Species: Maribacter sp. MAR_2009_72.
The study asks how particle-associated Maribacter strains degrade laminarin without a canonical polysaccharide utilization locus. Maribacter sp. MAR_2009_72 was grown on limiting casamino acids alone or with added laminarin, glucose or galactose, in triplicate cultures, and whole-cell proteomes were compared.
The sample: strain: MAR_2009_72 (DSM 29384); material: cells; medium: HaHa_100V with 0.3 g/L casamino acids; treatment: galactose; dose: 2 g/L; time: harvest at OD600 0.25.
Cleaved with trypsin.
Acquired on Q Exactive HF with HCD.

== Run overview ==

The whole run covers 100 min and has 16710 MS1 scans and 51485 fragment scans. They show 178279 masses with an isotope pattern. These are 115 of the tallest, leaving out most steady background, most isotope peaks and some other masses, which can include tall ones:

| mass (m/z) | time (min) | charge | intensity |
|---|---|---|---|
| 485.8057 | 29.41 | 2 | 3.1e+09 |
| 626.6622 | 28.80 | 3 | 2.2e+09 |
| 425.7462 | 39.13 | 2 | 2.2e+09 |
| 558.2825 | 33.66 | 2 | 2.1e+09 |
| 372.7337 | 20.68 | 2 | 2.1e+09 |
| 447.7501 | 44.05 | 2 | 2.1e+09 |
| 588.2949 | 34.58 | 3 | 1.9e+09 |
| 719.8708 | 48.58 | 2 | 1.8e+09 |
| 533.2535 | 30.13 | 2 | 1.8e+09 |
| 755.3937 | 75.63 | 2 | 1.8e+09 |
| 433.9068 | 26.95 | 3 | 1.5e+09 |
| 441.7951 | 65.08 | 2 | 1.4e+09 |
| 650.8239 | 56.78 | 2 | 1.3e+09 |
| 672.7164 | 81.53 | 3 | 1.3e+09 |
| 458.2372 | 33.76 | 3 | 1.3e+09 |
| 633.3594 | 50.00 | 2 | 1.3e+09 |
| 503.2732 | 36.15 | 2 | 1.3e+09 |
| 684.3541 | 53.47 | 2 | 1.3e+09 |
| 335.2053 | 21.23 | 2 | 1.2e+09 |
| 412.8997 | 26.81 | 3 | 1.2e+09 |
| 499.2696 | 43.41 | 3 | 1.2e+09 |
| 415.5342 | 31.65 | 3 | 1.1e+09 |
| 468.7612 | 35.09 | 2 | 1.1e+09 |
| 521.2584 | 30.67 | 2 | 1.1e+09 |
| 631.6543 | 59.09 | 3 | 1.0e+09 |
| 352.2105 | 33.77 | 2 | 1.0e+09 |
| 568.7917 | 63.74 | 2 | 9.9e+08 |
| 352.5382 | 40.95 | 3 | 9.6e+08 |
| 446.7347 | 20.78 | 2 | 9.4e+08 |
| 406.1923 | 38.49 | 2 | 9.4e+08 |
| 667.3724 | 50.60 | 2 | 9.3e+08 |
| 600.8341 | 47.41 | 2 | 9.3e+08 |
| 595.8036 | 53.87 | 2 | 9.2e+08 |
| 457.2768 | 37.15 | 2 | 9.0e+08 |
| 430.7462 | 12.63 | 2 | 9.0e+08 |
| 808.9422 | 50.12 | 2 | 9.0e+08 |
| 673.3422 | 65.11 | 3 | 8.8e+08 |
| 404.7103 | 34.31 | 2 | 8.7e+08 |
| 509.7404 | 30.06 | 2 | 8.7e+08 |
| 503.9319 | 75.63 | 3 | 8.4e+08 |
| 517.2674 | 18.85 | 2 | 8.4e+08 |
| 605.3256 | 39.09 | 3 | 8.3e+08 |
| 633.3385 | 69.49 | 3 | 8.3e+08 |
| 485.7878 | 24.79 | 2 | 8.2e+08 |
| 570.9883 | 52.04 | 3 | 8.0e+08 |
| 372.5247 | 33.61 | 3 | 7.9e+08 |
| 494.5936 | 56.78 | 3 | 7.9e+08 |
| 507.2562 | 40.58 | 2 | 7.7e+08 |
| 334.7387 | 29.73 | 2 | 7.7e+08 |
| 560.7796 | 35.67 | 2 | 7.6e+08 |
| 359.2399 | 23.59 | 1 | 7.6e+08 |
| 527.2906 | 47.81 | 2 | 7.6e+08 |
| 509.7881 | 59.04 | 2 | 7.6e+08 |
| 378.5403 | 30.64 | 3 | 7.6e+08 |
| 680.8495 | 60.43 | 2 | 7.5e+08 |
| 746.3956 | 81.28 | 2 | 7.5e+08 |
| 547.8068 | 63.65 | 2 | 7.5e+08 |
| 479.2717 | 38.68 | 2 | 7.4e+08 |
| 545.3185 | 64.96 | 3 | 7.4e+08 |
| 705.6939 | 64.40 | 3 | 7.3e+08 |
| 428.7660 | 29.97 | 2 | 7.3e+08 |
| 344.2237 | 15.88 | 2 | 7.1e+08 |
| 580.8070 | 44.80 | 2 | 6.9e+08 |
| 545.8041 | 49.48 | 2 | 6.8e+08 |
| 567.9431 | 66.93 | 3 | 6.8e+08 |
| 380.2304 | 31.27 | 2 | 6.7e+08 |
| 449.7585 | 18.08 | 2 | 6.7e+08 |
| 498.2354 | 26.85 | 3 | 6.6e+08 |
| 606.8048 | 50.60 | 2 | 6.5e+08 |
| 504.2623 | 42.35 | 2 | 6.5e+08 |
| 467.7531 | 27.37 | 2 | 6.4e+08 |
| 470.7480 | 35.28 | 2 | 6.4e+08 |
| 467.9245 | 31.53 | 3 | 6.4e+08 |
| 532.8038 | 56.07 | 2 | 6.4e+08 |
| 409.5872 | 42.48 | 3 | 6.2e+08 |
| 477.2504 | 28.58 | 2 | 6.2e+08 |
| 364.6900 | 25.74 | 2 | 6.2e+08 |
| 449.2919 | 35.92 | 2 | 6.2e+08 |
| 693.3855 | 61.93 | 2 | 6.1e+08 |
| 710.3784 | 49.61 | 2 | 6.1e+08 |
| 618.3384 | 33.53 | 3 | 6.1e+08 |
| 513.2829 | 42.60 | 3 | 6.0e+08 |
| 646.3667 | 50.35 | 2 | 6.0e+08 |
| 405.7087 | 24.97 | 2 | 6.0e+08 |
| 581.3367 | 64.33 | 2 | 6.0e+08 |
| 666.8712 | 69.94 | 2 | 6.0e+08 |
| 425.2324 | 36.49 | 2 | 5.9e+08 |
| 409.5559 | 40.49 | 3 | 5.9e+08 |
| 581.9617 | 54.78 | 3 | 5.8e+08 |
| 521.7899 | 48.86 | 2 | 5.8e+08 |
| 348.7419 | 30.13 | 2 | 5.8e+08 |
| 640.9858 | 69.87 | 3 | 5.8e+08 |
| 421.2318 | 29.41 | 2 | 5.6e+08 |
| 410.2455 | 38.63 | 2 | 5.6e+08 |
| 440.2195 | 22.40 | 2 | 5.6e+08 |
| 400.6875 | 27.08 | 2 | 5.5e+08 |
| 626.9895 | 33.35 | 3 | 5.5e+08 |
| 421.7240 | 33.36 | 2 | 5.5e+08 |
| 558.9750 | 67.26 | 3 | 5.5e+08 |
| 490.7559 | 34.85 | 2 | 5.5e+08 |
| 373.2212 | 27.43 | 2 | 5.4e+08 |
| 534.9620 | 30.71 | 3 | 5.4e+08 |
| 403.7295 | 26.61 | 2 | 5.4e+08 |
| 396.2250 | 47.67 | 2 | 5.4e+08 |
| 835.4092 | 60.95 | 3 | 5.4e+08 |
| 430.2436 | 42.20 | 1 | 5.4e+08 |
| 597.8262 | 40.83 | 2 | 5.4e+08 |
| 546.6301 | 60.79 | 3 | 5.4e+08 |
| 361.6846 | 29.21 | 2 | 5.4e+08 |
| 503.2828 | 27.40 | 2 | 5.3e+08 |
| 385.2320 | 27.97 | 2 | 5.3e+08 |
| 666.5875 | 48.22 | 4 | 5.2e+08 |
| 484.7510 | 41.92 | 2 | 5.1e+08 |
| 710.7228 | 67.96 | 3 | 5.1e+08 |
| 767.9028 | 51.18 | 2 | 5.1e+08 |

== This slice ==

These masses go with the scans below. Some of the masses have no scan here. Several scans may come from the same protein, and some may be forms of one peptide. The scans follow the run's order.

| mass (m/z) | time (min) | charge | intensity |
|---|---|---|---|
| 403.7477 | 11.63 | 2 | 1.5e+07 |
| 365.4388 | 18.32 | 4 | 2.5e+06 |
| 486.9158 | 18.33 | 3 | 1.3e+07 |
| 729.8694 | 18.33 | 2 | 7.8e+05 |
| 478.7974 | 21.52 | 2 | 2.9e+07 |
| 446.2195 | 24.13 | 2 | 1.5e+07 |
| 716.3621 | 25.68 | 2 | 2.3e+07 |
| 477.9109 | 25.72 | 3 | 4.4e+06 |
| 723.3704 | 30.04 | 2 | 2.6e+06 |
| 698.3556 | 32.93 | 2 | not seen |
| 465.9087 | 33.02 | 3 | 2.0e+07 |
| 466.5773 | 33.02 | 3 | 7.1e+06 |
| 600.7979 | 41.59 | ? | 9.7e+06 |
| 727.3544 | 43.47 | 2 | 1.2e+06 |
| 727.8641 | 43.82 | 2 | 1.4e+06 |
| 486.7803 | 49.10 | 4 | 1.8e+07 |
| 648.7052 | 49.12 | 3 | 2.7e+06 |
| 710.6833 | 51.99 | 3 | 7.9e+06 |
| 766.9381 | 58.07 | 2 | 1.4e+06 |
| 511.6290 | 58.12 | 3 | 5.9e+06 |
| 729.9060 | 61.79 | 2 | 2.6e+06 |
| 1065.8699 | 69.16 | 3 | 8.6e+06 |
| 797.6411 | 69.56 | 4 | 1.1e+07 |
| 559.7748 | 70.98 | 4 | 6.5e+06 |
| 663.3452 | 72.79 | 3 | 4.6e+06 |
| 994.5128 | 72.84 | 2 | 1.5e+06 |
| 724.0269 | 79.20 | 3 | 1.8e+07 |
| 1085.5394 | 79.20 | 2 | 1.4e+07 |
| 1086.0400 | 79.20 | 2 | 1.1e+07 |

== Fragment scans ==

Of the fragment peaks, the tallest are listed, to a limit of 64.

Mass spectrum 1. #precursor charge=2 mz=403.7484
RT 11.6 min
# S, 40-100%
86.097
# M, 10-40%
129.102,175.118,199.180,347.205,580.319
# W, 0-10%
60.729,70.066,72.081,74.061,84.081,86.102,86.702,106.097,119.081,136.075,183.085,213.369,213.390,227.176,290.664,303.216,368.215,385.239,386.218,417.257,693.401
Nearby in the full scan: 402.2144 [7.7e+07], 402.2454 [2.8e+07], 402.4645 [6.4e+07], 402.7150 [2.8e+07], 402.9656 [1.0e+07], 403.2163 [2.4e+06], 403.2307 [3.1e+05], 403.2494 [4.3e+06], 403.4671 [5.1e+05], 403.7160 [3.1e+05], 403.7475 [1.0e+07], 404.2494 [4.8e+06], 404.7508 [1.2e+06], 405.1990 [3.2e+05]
Proposed sequence: no peptide assigned

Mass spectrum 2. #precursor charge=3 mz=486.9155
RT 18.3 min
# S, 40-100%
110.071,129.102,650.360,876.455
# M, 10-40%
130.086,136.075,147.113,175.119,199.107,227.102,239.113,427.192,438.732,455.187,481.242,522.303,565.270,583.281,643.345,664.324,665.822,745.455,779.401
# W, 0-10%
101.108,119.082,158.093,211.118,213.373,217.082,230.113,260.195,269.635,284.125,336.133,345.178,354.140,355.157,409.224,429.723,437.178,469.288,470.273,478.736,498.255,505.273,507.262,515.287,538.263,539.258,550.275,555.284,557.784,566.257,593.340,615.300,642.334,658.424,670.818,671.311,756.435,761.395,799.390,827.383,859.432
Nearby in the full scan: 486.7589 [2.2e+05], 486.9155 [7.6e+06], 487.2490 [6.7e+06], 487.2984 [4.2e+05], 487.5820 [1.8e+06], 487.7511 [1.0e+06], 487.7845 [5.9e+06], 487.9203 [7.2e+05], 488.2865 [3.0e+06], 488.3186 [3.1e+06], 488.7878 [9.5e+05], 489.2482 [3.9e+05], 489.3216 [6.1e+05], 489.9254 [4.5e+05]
Proposed sequence: KTDTHPEGAIYAR
Estimated probability: 0.99
Other contenders: none
Peak labels:
175.12,y1
409.22,y3
522.30,y4
593.34,y5
650.36,y6
779.40,y7
876.46,y8
438.73,y8++
507.26,y9++
557.78,y10++
615.30,y11++
665.82,y12++
345.18,b3
583.28,b5
158.09,y1-NH3
505.27,y4-NH3
761.40,y7-H2O
859.43,y8-NH3
429.72,y8-H2O++
498.26,y9-H2O++
565.27,b5-H2O
566.26,b5-NH3
101.11,a1
555.28,a5
481.24,parent-NH3+++
199.11,PE-CO internal
211.12,TH-CO internal
217.08,TD internal
227.10,PE internal
239.11,TH internal
284.13,PEG internal
336.13,DTH-H2O internal
354.14,DTH internal
455.19,TDTH internal
110.07,imm(H)
136.08,imm(Y)

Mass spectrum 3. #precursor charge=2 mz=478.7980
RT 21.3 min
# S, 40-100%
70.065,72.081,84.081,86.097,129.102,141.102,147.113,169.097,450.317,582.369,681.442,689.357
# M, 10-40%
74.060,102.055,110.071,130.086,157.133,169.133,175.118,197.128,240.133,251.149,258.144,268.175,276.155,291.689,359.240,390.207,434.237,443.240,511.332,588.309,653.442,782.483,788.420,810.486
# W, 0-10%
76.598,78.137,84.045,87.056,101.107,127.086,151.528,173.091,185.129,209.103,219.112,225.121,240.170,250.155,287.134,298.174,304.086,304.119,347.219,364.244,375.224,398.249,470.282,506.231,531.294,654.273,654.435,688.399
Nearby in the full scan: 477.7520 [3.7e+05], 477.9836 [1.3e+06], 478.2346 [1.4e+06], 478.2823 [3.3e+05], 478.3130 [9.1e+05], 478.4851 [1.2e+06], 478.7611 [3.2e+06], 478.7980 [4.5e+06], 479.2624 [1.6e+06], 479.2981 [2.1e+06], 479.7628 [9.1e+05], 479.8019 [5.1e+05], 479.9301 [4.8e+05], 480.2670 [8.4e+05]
Proposed sequence: RIQIAVEK
Estimated probability: 0.75
Other contenders: none
Peak labels:
147.11,y1
276.16,y2
375.22,y3
398.25,b3
511.33,b4
582.37,b5
291.69,b5++
681.44,b6
810.49,b7
129.10,y1-H2O
130.09,y1-NH3
258.14,y2-H2O
782.48,y7-H2O
653.44,a6
470.28,parent-NH3++
72.08,imm(V)
84.05,imm(E-H2O)
84.08,imm(K-NH3)
86.10,imm(L/I)
101.11,imm(K)
102.06,imm(E)
Further peaks fit a co-eluting peptide: APVTGGDAIR (2+, m/z 478.76): b2 169.10, y1 175.12, y3 359.24, y6 588.31, y7 689.36, y8 788.42

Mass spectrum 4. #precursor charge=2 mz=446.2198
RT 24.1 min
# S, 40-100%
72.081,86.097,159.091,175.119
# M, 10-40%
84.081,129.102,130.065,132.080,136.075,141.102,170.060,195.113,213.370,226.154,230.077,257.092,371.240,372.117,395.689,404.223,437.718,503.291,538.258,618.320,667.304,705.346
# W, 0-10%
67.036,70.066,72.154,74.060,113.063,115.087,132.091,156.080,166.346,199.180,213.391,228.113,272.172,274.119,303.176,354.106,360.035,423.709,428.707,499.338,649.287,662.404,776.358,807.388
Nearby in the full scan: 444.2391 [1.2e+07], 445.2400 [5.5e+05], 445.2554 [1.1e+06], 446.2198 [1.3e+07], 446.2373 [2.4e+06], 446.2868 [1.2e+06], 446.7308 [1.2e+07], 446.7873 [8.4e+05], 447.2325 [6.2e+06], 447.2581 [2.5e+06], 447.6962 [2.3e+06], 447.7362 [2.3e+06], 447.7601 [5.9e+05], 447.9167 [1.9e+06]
Proposed sequence: WSDVTQR
Estimated probability: 0.99
Other contenders: none
Peak labels:
175.12,y1
303.18,y2
404.22,y3
503.29,y4
618.32,y5
705.35,y6
274.12,b2
72.08,imm(V)
74.06,imm(T)
159.09,imm(W)

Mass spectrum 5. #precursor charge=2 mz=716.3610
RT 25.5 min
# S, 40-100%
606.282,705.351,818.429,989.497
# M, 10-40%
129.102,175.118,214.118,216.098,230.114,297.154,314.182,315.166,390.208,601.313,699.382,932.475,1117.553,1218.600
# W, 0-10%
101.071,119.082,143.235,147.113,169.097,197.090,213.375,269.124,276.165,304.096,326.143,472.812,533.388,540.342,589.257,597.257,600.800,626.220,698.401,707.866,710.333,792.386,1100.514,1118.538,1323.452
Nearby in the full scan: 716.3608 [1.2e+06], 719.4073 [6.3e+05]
Proposed sequence: VNTQGNLVSENTR
Estimated probability: 0.99
Other contenders: none
Peak labels:
175.12,y1
276.17,y2
390.21,y3
606.28,y5
705.35,y6
818.43,y7
932.48,y8
989.50,y9
1117.55,y10
1218.60,y11
214.12,b2
315.17,b3
589.26,y5-NH3
600.80,y11-H2O++
197.09,b2-NH3
297.15,b3-H2O
597.26,b6-NH3
216.10,NT internal
230.11,TQ internal
101.07,imm(Q)

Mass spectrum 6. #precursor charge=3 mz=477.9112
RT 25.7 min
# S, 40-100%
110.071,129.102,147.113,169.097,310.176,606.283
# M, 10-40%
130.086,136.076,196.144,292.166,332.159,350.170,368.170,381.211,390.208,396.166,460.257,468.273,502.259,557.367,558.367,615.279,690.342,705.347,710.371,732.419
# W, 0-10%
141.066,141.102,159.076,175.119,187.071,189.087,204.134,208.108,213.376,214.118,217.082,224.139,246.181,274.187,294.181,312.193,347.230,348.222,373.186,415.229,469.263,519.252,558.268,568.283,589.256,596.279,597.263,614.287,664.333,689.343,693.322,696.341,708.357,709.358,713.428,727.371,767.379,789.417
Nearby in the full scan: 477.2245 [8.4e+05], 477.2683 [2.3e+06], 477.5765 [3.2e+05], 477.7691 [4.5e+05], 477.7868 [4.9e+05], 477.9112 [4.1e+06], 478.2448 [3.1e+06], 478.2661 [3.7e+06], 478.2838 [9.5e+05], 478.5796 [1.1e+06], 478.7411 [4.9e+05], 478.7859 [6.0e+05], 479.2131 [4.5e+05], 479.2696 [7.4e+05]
Same neutral mass as scan 5, at another charge and at about the same time. Shared peaks include scan 5's b2, y1, y3, y5 and y6.
Proposed sequence: VNTQGNLVSENTR
Estimated probability: 0.99
Other contenders: none
Peak labels:
175.12,y1
390.21,y3
519.25,y4
606.28,y5
705.35,y6
214.12,b2
614.29,b6
727.37,b7
373.19,y3-NH3
589.26,y5-NH3
596.28,b6-H2O
597.26,b6-NH3
709.36,b7-H2O

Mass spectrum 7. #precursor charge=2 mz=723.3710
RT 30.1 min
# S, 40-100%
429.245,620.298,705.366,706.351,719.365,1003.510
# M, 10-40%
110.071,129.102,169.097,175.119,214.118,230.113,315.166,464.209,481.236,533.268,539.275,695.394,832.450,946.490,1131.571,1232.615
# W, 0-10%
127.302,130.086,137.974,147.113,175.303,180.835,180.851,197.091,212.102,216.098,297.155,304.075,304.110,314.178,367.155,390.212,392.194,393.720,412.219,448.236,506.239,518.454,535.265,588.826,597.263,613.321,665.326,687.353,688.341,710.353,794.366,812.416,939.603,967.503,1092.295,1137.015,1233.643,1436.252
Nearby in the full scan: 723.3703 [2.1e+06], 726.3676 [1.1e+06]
Against scan 6, this peptide measures about 14.02 Da heavier. Shared peaks include that scan's b2, y1 and y3. Shifted by that mass: scan 6's y4 to 533.27, y5 to 620.30, y6 to 719.37.
Proposed sequence: VNTQGNLVSE(+14.02)NTR
Estimated probability: 0.90
Other contenders: none
Peak labels:
175.12,y1
390.21,y3
533.27,y4
620.30,y5
719.37,y6
832.45,y7
946.49,y8
1003.51,y9
1131.57,y10
1232.62,y11
214.12,b2
315.17,b3
665.33,y12-NH3++
197.09,b2-NH3
297.16,b3-H2O
597.26,b6-NH3
710.35,b7-NH3
212.10,TQ-H2O internal
216.10,NT internal
230.11,TQ internal

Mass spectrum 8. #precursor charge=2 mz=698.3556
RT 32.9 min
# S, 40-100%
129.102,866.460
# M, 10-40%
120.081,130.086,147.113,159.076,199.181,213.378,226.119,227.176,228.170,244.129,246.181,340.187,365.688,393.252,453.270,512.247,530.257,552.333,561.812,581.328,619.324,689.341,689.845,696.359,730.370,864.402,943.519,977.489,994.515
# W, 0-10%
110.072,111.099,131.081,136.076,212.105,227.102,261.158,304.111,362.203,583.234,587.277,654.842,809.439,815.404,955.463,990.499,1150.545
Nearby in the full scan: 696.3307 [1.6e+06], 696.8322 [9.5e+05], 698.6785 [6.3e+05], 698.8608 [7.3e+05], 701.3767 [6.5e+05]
Proposed sequence: SADKQGIDTSFVK
Estimated probability: 0.90
Other contenders: none
Peak labels:
147.11,y1
246.18,y2
393.25,y3
581.33,y5
696.36,y6
809.44,y7
866.46,y8
994.52,y9
561.81,y10++
619.32,y11++
654.84,y12++
159.08,b2
530.26,b5
587.28,b6
1150.55,b11
129.10,y1-H2O
130.09,y1-NH3
228.17,y2-H2O
977.49,y9-NH3
512.25,b5-H2O
131.08,a2
689.85,parent-NH3++
244.13,DK internal
120.08,imm(F)

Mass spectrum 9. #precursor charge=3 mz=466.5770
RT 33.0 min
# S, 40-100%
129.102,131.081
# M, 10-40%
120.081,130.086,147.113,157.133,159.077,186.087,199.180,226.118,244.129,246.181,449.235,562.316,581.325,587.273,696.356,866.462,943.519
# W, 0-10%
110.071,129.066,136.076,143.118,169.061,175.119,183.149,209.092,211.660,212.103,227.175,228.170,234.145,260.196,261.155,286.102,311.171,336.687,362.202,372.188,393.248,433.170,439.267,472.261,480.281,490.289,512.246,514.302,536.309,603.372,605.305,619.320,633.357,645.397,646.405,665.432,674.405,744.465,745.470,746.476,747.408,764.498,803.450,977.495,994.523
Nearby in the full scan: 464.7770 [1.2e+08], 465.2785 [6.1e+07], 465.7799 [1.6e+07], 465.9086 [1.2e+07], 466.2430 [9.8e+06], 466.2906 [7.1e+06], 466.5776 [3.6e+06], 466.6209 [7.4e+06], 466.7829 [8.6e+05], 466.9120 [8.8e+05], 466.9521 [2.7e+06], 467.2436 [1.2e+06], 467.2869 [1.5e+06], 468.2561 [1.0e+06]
Proposed sequence: SADKQGIDTSFVK as its M+2 isotope
Estimated probability: 0.99
Other contenders: none
Peak labels:
147.11,y1
246.18,y2
393.25,y3
480.28,y4
581.33,y5
696.36,y6
866.46,y8
994.52,y9
619.32,y11++
159.08,b2
587.27,b6
129.10,y1-H2O
130.09,y1-NH3
228.17,y2-H2O
977.50,y9-NH3
512.25,b5-H2O
131.08,a2
372.19,DKQ internal
120.08,imm(F)

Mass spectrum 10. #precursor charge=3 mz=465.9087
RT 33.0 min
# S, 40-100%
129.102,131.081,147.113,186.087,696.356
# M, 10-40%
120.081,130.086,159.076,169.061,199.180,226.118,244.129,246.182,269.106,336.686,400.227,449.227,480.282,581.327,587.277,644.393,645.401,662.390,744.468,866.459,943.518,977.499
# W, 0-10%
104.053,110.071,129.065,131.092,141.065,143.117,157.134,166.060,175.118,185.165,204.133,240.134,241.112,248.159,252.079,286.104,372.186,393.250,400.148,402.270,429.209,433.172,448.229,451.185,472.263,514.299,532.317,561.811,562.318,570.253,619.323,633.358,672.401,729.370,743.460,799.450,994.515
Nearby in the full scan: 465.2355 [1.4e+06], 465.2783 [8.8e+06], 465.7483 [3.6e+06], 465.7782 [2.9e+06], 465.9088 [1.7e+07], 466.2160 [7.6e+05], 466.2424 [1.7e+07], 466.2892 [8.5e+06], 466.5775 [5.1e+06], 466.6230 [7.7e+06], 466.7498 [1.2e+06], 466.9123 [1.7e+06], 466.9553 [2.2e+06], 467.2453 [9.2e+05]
The same neutral mass as scan 8, at another charge and at about the same time. The peaks in common include scan 8's y2, y3, y5, y6, y8, y9, y10++ and y11++.
Proposed sequence: SADKQGIDTSFVK
Estimated probability: 0.99
Other contenders: none
Peak labels:
147.11,y1
246.18,y2
393.25,y3
480.28,y4
581.33,y5
696.36,y6
866.46,y8
994.52,y9
561.81,y10++
619.32,y11++
159.08,b2
587.28,b6
129.10,y1-H2O
130.09,y1-NH3
977.50,y9-NH3
141.07,b2-H2O
570.25,b6-NH3
131.08,a2
372.19,DKQ internal
429.21,DKQG internal
451.19,DTSF internal
120.08,imm(F)

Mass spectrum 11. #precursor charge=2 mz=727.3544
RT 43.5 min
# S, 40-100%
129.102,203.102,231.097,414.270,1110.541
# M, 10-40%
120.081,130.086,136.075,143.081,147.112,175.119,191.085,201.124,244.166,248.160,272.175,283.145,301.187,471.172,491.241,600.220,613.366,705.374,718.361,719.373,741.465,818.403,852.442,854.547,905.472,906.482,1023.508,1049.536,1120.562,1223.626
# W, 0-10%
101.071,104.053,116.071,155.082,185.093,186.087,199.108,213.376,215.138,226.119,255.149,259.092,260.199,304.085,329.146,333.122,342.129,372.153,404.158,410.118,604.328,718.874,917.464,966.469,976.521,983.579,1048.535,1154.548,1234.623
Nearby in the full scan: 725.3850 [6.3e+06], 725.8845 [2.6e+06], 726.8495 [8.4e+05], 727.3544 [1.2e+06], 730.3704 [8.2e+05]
Proposed sequence: TEISGNFTINETK
Estimated probability: 0.90
Other contenders: none
Peak labels:
147.11,y1
248.16,y2
491.24,y4
604.33,y5
705.37,y6
852.44,y7
1023.51,y9
1110.54,y10
1223.63,y11
231.10,b2
129.10,y1-H2O
130.09,y1-NH3
203.10,a2
718.36,parent-H2O++
120.08,imm(F)

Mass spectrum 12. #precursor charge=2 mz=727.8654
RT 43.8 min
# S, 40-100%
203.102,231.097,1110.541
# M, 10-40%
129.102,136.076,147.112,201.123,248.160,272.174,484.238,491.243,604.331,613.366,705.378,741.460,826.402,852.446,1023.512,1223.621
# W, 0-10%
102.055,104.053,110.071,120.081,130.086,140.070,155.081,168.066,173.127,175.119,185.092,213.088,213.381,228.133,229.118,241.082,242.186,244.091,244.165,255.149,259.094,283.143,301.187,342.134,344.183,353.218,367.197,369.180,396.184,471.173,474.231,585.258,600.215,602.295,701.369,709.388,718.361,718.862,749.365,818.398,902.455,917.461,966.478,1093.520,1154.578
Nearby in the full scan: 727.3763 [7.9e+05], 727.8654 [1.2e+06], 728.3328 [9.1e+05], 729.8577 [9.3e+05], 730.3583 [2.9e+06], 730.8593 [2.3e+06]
Proposed sequence: TEISGNFTINETK as its M+1 isotope
Estimated probability: 0.99
Other contenders: none
Peak labels:
147.11,y1
248.16,y2
491.24,y4
604.33,y5
705.38,y6
852.45,y7
966.48,y8
1023.51,y9
1110.54,y10
1223.62,y11
231.10,b2
344.18,b3
129.10,y1-H2O
130.09,y1-NH3
1093.52,y10-NH3
213.09,b2-H2O
585.26,b6-NH3
203.10,a2
718.36,parent-H2O++
173.13,IS-CO internal
201.12,IS internal
228.13,IN internal
244.09,NE internal
102.06,imm(E)
120.08,imm(F)
718.86,parent-H2O++ M+1

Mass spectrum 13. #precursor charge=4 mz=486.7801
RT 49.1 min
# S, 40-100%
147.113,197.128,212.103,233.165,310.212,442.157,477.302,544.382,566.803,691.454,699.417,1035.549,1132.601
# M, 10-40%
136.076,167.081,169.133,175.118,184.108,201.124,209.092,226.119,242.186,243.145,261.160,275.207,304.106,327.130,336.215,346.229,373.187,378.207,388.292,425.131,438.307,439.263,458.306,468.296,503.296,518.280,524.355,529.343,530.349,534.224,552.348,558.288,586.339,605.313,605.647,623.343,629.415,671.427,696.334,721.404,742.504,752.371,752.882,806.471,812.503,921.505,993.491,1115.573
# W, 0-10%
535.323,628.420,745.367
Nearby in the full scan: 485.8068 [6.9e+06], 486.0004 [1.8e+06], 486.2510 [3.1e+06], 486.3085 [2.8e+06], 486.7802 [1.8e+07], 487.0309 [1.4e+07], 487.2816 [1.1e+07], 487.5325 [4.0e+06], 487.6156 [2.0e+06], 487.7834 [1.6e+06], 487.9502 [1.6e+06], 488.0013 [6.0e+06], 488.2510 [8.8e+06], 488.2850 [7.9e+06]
Proposed sequence: IFNKPVLPNDDFGVLKK
Estimated probability: 0.99
Other contenders: none
Peak labels:
147.11,y1
275.21,y2
388.29,y3
544.38,y5
691.45,y6
346.23,y6++
806.47,y7
921.51,y8
1035.55,y9
518.28,y9++
1132.60,y10
566.80,y10++
378.21,y10+++
623.34,y11++
721.40,y13++
261.16,b2
503.30,b4
699.42,b6
812.50,b7
1115.57,y10-NH3
558.29,y10-NH3++
233.17,a2
671.43,a6
169.13,PV-CO internal
184.11,PN-CO internal
197.13,PV internal
212.10,PN internal
242.19,LK internal
243.15,NK internal
310.21,PVL internal
327.13,PND internal
438.31,KPVL internal
439.26,NKPV internal
442.16,PNDD internal

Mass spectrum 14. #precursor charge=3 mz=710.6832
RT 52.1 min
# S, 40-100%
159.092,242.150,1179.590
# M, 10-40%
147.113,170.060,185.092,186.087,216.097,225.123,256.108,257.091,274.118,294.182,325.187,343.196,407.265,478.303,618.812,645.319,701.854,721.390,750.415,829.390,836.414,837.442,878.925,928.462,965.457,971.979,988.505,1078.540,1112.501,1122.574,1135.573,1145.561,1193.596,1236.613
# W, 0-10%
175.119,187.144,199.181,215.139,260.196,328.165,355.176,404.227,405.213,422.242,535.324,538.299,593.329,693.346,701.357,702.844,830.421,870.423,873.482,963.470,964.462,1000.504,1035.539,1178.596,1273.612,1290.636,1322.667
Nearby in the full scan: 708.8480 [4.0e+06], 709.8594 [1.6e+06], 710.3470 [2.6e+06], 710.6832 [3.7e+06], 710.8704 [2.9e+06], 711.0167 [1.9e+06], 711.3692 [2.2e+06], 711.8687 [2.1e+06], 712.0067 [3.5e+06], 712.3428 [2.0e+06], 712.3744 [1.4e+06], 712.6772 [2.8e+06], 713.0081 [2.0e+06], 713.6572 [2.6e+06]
Proposed sequence: unidentified

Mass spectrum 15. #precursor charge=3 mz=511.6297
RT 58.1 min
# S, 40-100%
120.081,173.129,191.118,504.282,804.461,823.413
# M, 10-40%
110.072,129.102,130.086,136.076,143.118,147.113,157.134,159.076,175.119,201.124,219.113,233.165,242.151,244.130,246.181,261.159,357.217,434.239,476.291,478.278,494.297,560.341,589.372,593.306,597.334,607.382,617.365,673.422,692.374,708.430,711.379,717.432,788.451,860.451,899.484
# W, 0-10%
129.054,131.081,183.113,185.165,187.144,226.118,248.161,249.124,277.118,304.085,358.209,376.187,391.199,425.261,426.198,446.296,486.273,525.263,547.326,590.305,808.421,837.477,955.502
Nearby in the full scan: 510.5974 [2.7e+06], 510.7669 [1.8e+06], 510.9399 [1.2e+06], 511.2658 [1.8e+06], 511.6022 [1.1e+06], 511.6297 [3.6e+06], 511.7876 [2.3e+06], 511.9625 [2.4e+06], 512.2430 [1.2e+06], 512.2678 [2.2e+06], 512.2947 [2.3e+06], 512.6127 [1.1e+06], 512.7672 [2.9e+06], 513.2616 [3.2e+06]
Proposed sequence: KDFILQDLNTVVK
Estimated probability: 0.99
Other contenders: none
Peak labels:
147.11,y1
246.18,y2
173.13,y3++
446.30,y4
560.34,y5
673.42,y6
788.45,y7
244.13,b2
391.20,b3
504.28,b4
617.37,b5
860.45,b7
129.10,y1-H2O
130.09,y1-NH3
899.48,y8-NH3
226.12,b2-H2O
486.27,b4-H2O
589.37,a5
376.19,DFI internal
120.08,imm(F)

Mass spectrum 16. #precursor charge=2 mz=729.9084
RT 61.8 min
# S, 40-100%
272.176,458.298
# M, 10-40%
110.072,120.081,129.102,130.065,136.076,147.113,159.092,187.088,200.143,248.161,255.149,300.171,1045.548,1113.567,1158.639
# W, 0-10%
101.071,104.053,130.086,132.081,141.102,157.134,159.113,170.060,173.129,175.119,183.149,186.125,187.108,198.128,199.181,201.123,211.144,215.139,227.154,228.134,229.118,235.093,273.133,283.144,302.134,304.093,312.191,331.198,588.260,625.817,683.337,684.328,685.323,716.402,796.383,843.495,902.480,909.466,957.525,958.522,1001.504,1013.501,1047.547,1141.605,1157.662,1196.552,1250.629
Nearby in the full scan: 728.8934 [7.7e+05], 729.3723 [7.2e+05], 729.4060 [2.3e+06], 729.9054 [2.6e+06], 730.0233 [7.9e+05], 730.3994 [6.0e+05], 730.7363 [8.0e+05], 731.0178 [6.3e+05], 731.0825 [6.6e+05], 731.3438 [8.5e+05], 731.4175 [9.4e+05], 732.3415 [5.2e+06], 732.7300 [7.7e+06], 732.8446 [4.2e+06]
Proposed sequence: WILSDGNTLPITK as its M+1 isotope
Estimated probability: 0.99
Other contenders: none
Peak labels:
147.11,y1
248.16,y2
458.30,y4
843.50,y8
958.52,y9
1045.55,y10
1158.64,y11
300.17,b2
129.10,y1-H2O
130.09,y1-NH3
1141.61,y11-NH3
272.18,a2
173.13,LS-CO internal
183.15,LP-CO internal
201.12,LS internal
211.14,LP internal
215.14,TL internal
312.19,TLP internal
159.09,imm(W)

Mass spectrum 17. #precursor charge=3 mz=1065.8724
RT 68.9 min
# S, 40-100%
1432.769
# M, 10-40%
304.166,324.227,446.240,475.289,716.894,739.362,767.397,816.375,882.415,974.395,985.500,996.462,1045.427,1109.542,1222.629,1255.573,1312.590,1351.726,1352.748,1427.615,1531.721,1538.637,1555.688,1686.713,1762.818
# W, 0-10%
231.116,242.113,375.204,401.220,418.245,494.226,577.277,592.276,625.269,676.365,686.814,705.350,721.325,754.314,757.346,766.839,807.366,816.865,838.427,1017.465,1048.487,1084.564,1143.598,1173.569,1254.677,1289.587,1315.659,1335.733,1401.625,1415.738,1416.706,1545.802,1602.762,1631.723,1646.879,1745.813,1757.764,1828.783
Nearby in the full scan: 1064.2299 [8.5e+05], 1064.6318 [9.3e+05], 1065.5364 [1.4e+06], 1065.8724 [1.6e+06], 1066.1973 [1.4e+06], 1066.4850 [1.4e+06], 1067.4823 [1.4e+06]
Proposed sequence: VMMNIQHYGNTTSATLPLLLNDYESQIK as its M+1 isotope
Estimated probability: 0.90
Other contenders: none
Peak labels:
475.29,y4
767.40,y6
882.42,y7
996.46,y8
1109.54,y9
1222.63,y10
1335.73,y11
1432.77,y12
716.89,y12++
1646.88,y14
231.12,b2
1017.47,b8
1289.59,b11
1762.82,b16
1415.74,y12-NH3
686.81,b12-H2O++
1631.72,b15-H2O
816.38,b15-H2O++
816.87,b15-NH3++
1745.81,b16-NH3
324.23,LPL internal

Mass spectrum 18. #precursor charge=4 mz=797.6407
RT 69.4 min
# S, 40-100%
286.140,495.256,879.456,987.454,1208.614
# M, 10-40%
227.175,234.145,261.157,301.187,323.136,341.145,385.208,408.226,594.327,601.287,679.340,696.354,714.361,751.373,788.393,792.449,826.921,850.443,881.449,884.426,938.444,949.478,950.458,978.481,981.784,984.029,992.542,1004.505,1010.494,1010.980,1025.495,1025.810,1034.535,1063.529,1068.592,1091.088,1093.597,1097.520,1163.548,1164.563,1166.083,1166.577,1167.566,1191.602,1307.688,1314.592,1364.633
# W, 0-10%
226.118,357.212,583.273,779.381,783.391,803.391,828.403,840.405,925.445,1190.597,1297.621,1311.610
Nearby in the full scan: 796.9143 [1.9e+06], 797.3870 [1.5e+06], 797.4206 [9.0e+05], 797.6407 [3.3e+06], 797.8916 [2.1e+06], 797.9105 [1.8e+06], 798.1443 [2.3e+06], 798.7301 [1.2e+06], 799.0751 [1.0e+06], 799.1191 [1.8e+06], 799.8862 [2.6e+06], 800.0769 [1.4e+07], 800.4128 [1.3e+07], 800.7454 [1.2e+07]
Proposed sequence: LLFSEDRFTFYDENYRELVNSSAGVSK as its M+1 isotope
Estimated probability: 0.35
Other contenders: none
Peak labels:
234.15,y2
826.92,y15++
884.43,y16++
1163.55,y20++
938.44,y24+++
987.45,y25+++
227.18,b2
696.35,y13-H2O++
1311.61,b21-NH3++

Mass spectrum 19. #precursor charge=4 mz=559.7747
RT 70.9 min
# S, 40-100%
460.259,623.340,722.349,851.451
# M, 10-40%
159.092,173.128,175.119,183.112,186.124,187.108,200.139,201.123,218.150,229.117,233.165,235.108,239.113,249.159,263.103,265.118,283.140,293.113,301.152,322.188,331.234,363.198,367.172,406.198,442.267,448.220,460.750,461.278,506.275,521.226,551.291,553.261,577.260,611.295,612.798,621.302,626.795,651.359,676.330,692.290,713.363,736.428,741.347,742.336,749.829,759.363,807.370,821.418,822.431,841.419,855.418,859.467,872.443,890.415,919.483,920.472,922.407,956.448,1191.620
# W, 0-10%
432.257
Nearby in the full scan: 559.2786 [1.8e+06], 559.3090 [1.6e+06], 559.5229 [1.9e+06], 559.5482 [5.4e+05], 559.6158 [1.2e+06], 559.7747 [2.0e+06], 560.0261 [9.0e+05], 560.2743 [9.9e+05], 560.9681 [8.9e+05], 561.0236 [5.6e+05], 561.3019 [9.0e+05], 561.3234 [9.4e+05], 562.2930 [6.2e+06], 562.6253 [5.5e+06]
Proposed sequence: GKDFEN(+0.98)GKLDFMDLYEIAK as its M+2 isotope
Estimated probability: 0.90
Other contenders: none
Peak labels:
218.15,y2
331.23,y3
623.34,y5
736.43,y6
851.45,y7
186.12,b2
301.15,b3
448.22,b4
577.26,b5
692.29,b6
553.26,b10++
626.80,b11++
749.83,b13++
200.14,y2-H2O
201.12,y2-NH3
442.27,y4-H2O
283.14,b3-H2O
406.20,LYE internal
521.23,DLYE internal

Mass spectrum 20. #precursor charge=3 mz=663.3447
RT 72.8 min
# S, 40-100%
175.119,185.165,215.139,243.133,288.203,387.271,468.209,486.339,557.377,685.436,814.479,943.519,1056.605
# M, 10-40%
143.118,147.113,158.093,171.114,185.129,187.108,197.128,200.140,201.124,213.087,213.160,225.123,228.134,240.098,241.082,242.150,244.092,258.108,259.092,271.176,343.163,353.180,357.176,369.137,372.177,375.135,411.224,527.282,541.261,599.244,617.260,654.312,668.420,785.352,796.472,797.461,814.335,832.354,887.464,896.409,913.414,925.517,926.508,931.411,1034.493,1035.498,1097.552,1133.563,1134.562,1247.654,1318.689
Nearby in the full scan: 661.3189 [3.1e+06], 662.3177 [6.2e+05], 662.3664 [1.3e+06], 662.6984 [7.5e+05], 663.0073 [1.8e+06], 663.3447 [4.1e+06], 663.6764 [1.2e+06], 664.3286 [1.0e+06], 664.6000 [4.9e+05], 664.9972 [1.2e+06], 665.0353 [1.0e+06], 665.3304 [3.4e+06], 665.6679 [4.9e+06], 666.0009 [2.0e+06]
Proposed sequence: ELQDMQSVLEEQAVVLR as its M+1 isotope
Estimated probability: 0.99
Other contenders: none
Peak labels:
175.12,y1
288.20,y2
387.27,y3
486.34,y4
557.38,y5
685.44,y6
814.48,y7
943.52,y8
1056.61,y9
243.13,b2
617.26,b5
832.35,b7
931.41,b8
158.09,y1-NH3
271.18,y2-NH3
796.47,y7-H2O
925.52,y8-H2O
225.12,b2-H2O
353.18,b3-H2O
468.21,b4-H2O
599.24,b5-H2O
814.34,b7-H2O
913.41,b8-H2O
215.14,a2
143.12,AV-CO internal
171.11,AV internal
185.17,VL-CO internal
187.11,SV internal
213.16,VL internal
240.10,EQ-H2O internal
241.08,EE-H2O internal
242.15,LQ internal
244.09,QD internal
258.11,EQ internal
259.09,EE internal
357.18,LQD internal
372.18,LEE internal
375.14,QDM internal

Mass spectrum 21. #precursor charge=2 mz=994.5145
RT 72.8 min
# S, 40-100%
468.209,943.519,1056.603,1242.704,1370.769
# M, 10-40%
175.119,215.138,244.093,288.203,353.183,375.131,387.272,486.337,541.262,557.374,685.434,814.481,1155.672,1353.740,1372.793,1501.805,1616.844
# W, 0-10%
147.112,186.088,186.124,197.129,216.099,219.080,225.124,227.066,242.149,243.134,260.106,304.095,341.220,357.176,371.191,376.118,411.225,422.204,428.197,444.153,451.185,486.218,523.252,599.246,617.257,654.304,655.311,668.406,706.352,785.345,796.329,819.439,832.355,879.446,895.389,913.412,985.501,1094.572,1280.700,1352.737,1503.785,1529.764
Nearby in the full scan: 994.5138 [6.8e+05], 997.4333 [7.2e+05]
Proposed sequence: ELQDMQSVLEEQAVVLR as its M+1 isotope
Estimated probability: 0.99
Other contenders: none
Peak labels:
175.12,y1
288.20,y2
387.27,y3
486.34,y4
557.37,y5
685.43,y6
814.48,y7
943.52,y8
1056.60,y9
1155.67,y10
1242.70,y11
1370.77,y12
1501.81,y13
1616.84,y14
243.13,b2
371.19,b3
486.22,b4
617.26,b5
832.36,b7
668.41,y6-NH3
1352.74,y12-H2O
1353.74,y12-NH3
225.12,b2-H2O
353.18,b3-H2O
468.21,b4-H2O
599.25,b5-H2O
913.41,b8-H2O
215.14,a2
985.50,parent-NH3++
216.10,QS internal
242.15,LQ internal
244.09,QD internal
260.11,MQ internal
357.18,LQD internal
375.13,QDM internal

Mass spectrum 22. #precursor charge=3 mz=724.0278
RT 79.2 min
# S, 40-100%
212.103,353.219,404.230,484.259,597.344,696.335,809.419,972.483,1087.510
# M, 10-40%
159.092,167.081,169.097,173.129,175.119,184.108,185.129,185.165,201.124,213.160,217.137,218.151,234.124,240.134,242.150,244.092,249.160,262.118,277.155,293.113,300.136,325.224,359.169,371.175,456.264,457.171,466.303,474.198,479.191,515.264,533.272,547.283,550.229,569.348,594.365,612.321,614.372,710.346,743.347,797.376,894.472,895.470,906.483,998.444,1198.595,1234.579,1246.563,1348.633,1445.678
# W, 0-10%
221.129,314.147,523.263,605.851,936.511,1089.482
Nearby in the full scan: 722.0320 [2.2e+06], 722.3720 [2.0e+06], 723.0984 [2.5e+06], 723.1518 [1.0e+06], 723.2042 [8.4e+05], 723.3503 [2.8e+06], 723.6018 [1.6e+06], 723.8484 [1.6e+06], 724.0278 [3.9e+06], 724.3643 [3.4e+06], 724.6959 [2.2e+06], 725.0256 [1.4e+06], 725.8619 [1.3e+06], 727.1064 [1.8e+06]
Proposed sequence: MPAALIQPNFDYIYEWAK
Estimated probability: 0.99
Other contenders: none
Peak labels:
218.15,y2
404.23,y3
533.27,y4
696.34,y5
809.42,y6
972.48,y7
1087.51,y8
1234.58,y9
1348.63,y10
1445.68,y11
300.14,b3
371.18,b4
484.26,b5
597.34,b6
1198.60,b11
201.12,y2-NH3
515.26,y4-H2O
456.26,a5
569.35,a6
169.10,PA internal
184.11,PN-CO internal
185.13,AL internal
212.10,PN internal
234.12,NF-CO internal
240.13,PAA internal
242.15,IQ internal
249.16,YI-CO internal
262.12,NF internal
277.16,YI internal
293.11,YE internal
353.22,PAAL internal
359.17,PNF internal
466.30,PAALI internal
474.20,PNFD internal
479.19,YEW internal
550.23,YEWA internal
594.37,PAALIQ internal
159.09,imm(W)

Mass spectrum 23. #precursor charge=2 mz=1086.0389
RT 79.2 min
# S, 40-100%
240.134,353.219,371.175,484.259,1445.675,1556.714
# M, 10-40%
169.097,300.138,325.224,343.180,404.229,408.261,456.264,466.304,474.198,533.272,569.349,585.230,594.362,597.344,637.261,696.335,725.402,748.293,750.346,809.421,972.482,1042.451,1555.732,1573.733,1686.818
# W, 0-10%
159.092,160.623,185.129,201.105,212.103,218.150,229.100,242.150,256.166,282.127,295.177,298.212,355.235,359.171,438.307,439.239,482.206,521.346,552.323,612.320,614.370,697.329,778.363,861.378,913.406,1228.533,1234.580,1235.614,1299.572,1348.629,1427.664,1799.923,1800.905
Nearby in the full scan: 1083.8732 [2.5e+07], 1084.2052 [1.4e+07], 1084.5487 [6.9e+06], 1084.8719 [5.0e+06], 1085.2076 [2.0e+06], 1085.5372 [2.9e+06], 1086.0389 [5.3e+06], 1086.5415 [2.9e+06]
Proposed sequence: MPAALIQPNFDYIYEWAK as its M+1 isotope
Estimated probability: 0.99
Other contenders: none
Peak labels:
218.15,y2
404.23,y3
533.27,y4
696.34,y5
809.42,y6
972.48,y7
1234.58,y9
1348.63,y10
1445.68,y11
1573.73,y12
1686.82,y13
229.10,b2
300.14,b3
371.18,b4
484.26,b5
597.34,b6
725.40,b7
1427.66,y11-H2O
1555.73,y12-H2O
1556.71,y12-NH3
778.36,y12-H2O++
282.13,b3-H2O
201.11,a2
343.18,a4
456.26,a5
569.35,a6
169.10,PA internal
185.13,AL internal
212.10,PN internal
240.13,PAA internal
242.15,IQ internal
256.17,AAL internal
298.21,ALI internal
353.22,PAAL internal
355.24,LIQ internal
359.17,PNF internal
466.30,PAALI internal
474.20,PNFD internal
594.36,PAALIQ internal
637.26,PNFDY internal
750.35,PNFDYI internal
159.09,imm(W)

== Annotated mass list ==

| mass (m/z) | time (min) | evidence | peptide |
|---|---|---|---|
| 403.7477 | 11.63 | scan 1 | unassigned |
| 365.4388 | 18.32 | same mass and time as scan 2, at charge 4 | KTDTHPEGAIYAR |
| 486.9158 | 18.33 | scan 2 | KTDTHPEGAIYAR |
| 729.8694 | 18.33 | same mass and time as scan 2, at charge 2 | KTDTHPEGAIYAR |
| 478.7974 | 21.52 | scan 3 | RIQIAVEK (uncertain) |
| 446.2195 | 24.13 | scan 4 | WSDVTQR |
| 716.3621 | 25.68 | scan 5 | VNTQGNLVSENTR |
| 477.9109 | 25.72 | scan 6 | VNTQGNLVSENTR |
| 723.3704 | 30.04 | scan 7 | VNTQGNLVSE(+14.02)NTR |
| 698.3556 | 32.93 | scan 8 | SADKQGIDTSFVK |
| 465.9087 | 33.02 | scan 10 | SADKQGIDTSFVK |
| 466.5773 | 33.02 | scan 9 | SADKQGIDTSFVK as its M+2 isotope |
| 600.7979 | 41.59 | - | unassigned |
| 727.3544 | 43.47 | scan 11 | TEISGNFTINETK |
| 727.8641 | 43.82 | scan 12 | TEISGNFTINETK as its M+1 isotope |
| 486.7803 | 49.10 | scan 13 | IFNKPVLPNDDFGVLKK |
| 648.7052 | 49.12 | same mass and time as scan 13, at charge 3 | IFNKPVLPNDDFGVLKK |
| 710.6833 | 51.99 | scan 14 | unassigned |
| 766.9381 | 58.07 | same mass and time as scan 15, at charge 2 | KDFILQDLNTVVK |
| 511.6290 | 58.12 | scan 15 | KDFILQDLNTVVK |
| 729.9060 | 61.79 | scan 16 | WILSDGNTLPITK as its M+1 isotope |
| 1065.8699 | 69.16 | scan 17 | VMMNIQHYGNTTSATLPLLLNDYESQIK as its M+1 isotope |
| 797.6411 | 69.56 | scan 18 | LLFSEDRFTFYDENYRELVNSSAGVSK as its M+1 isotope (only a guess) |
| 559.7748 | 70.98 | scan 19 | GKDFEN(+0.98)GKLDFMDLYEIAK as its M+2 isotope |
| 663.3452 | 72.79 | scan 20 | ELQDMQSVLEEQAVVLR as its M+1 isotope |
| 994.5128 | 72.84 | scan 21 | ELQDMQSVLEEQAVVLR as its M+1 isotope |
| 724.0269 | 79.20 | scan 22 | MPAALIQPNFDYIYEWAK |
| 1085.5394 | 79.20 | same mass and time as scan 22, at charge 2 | MPAALIQPNFDYIYEWAK |
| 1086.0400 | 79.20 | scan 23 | MPAALIQPNFDYIYEWAK as its M+1 isotope |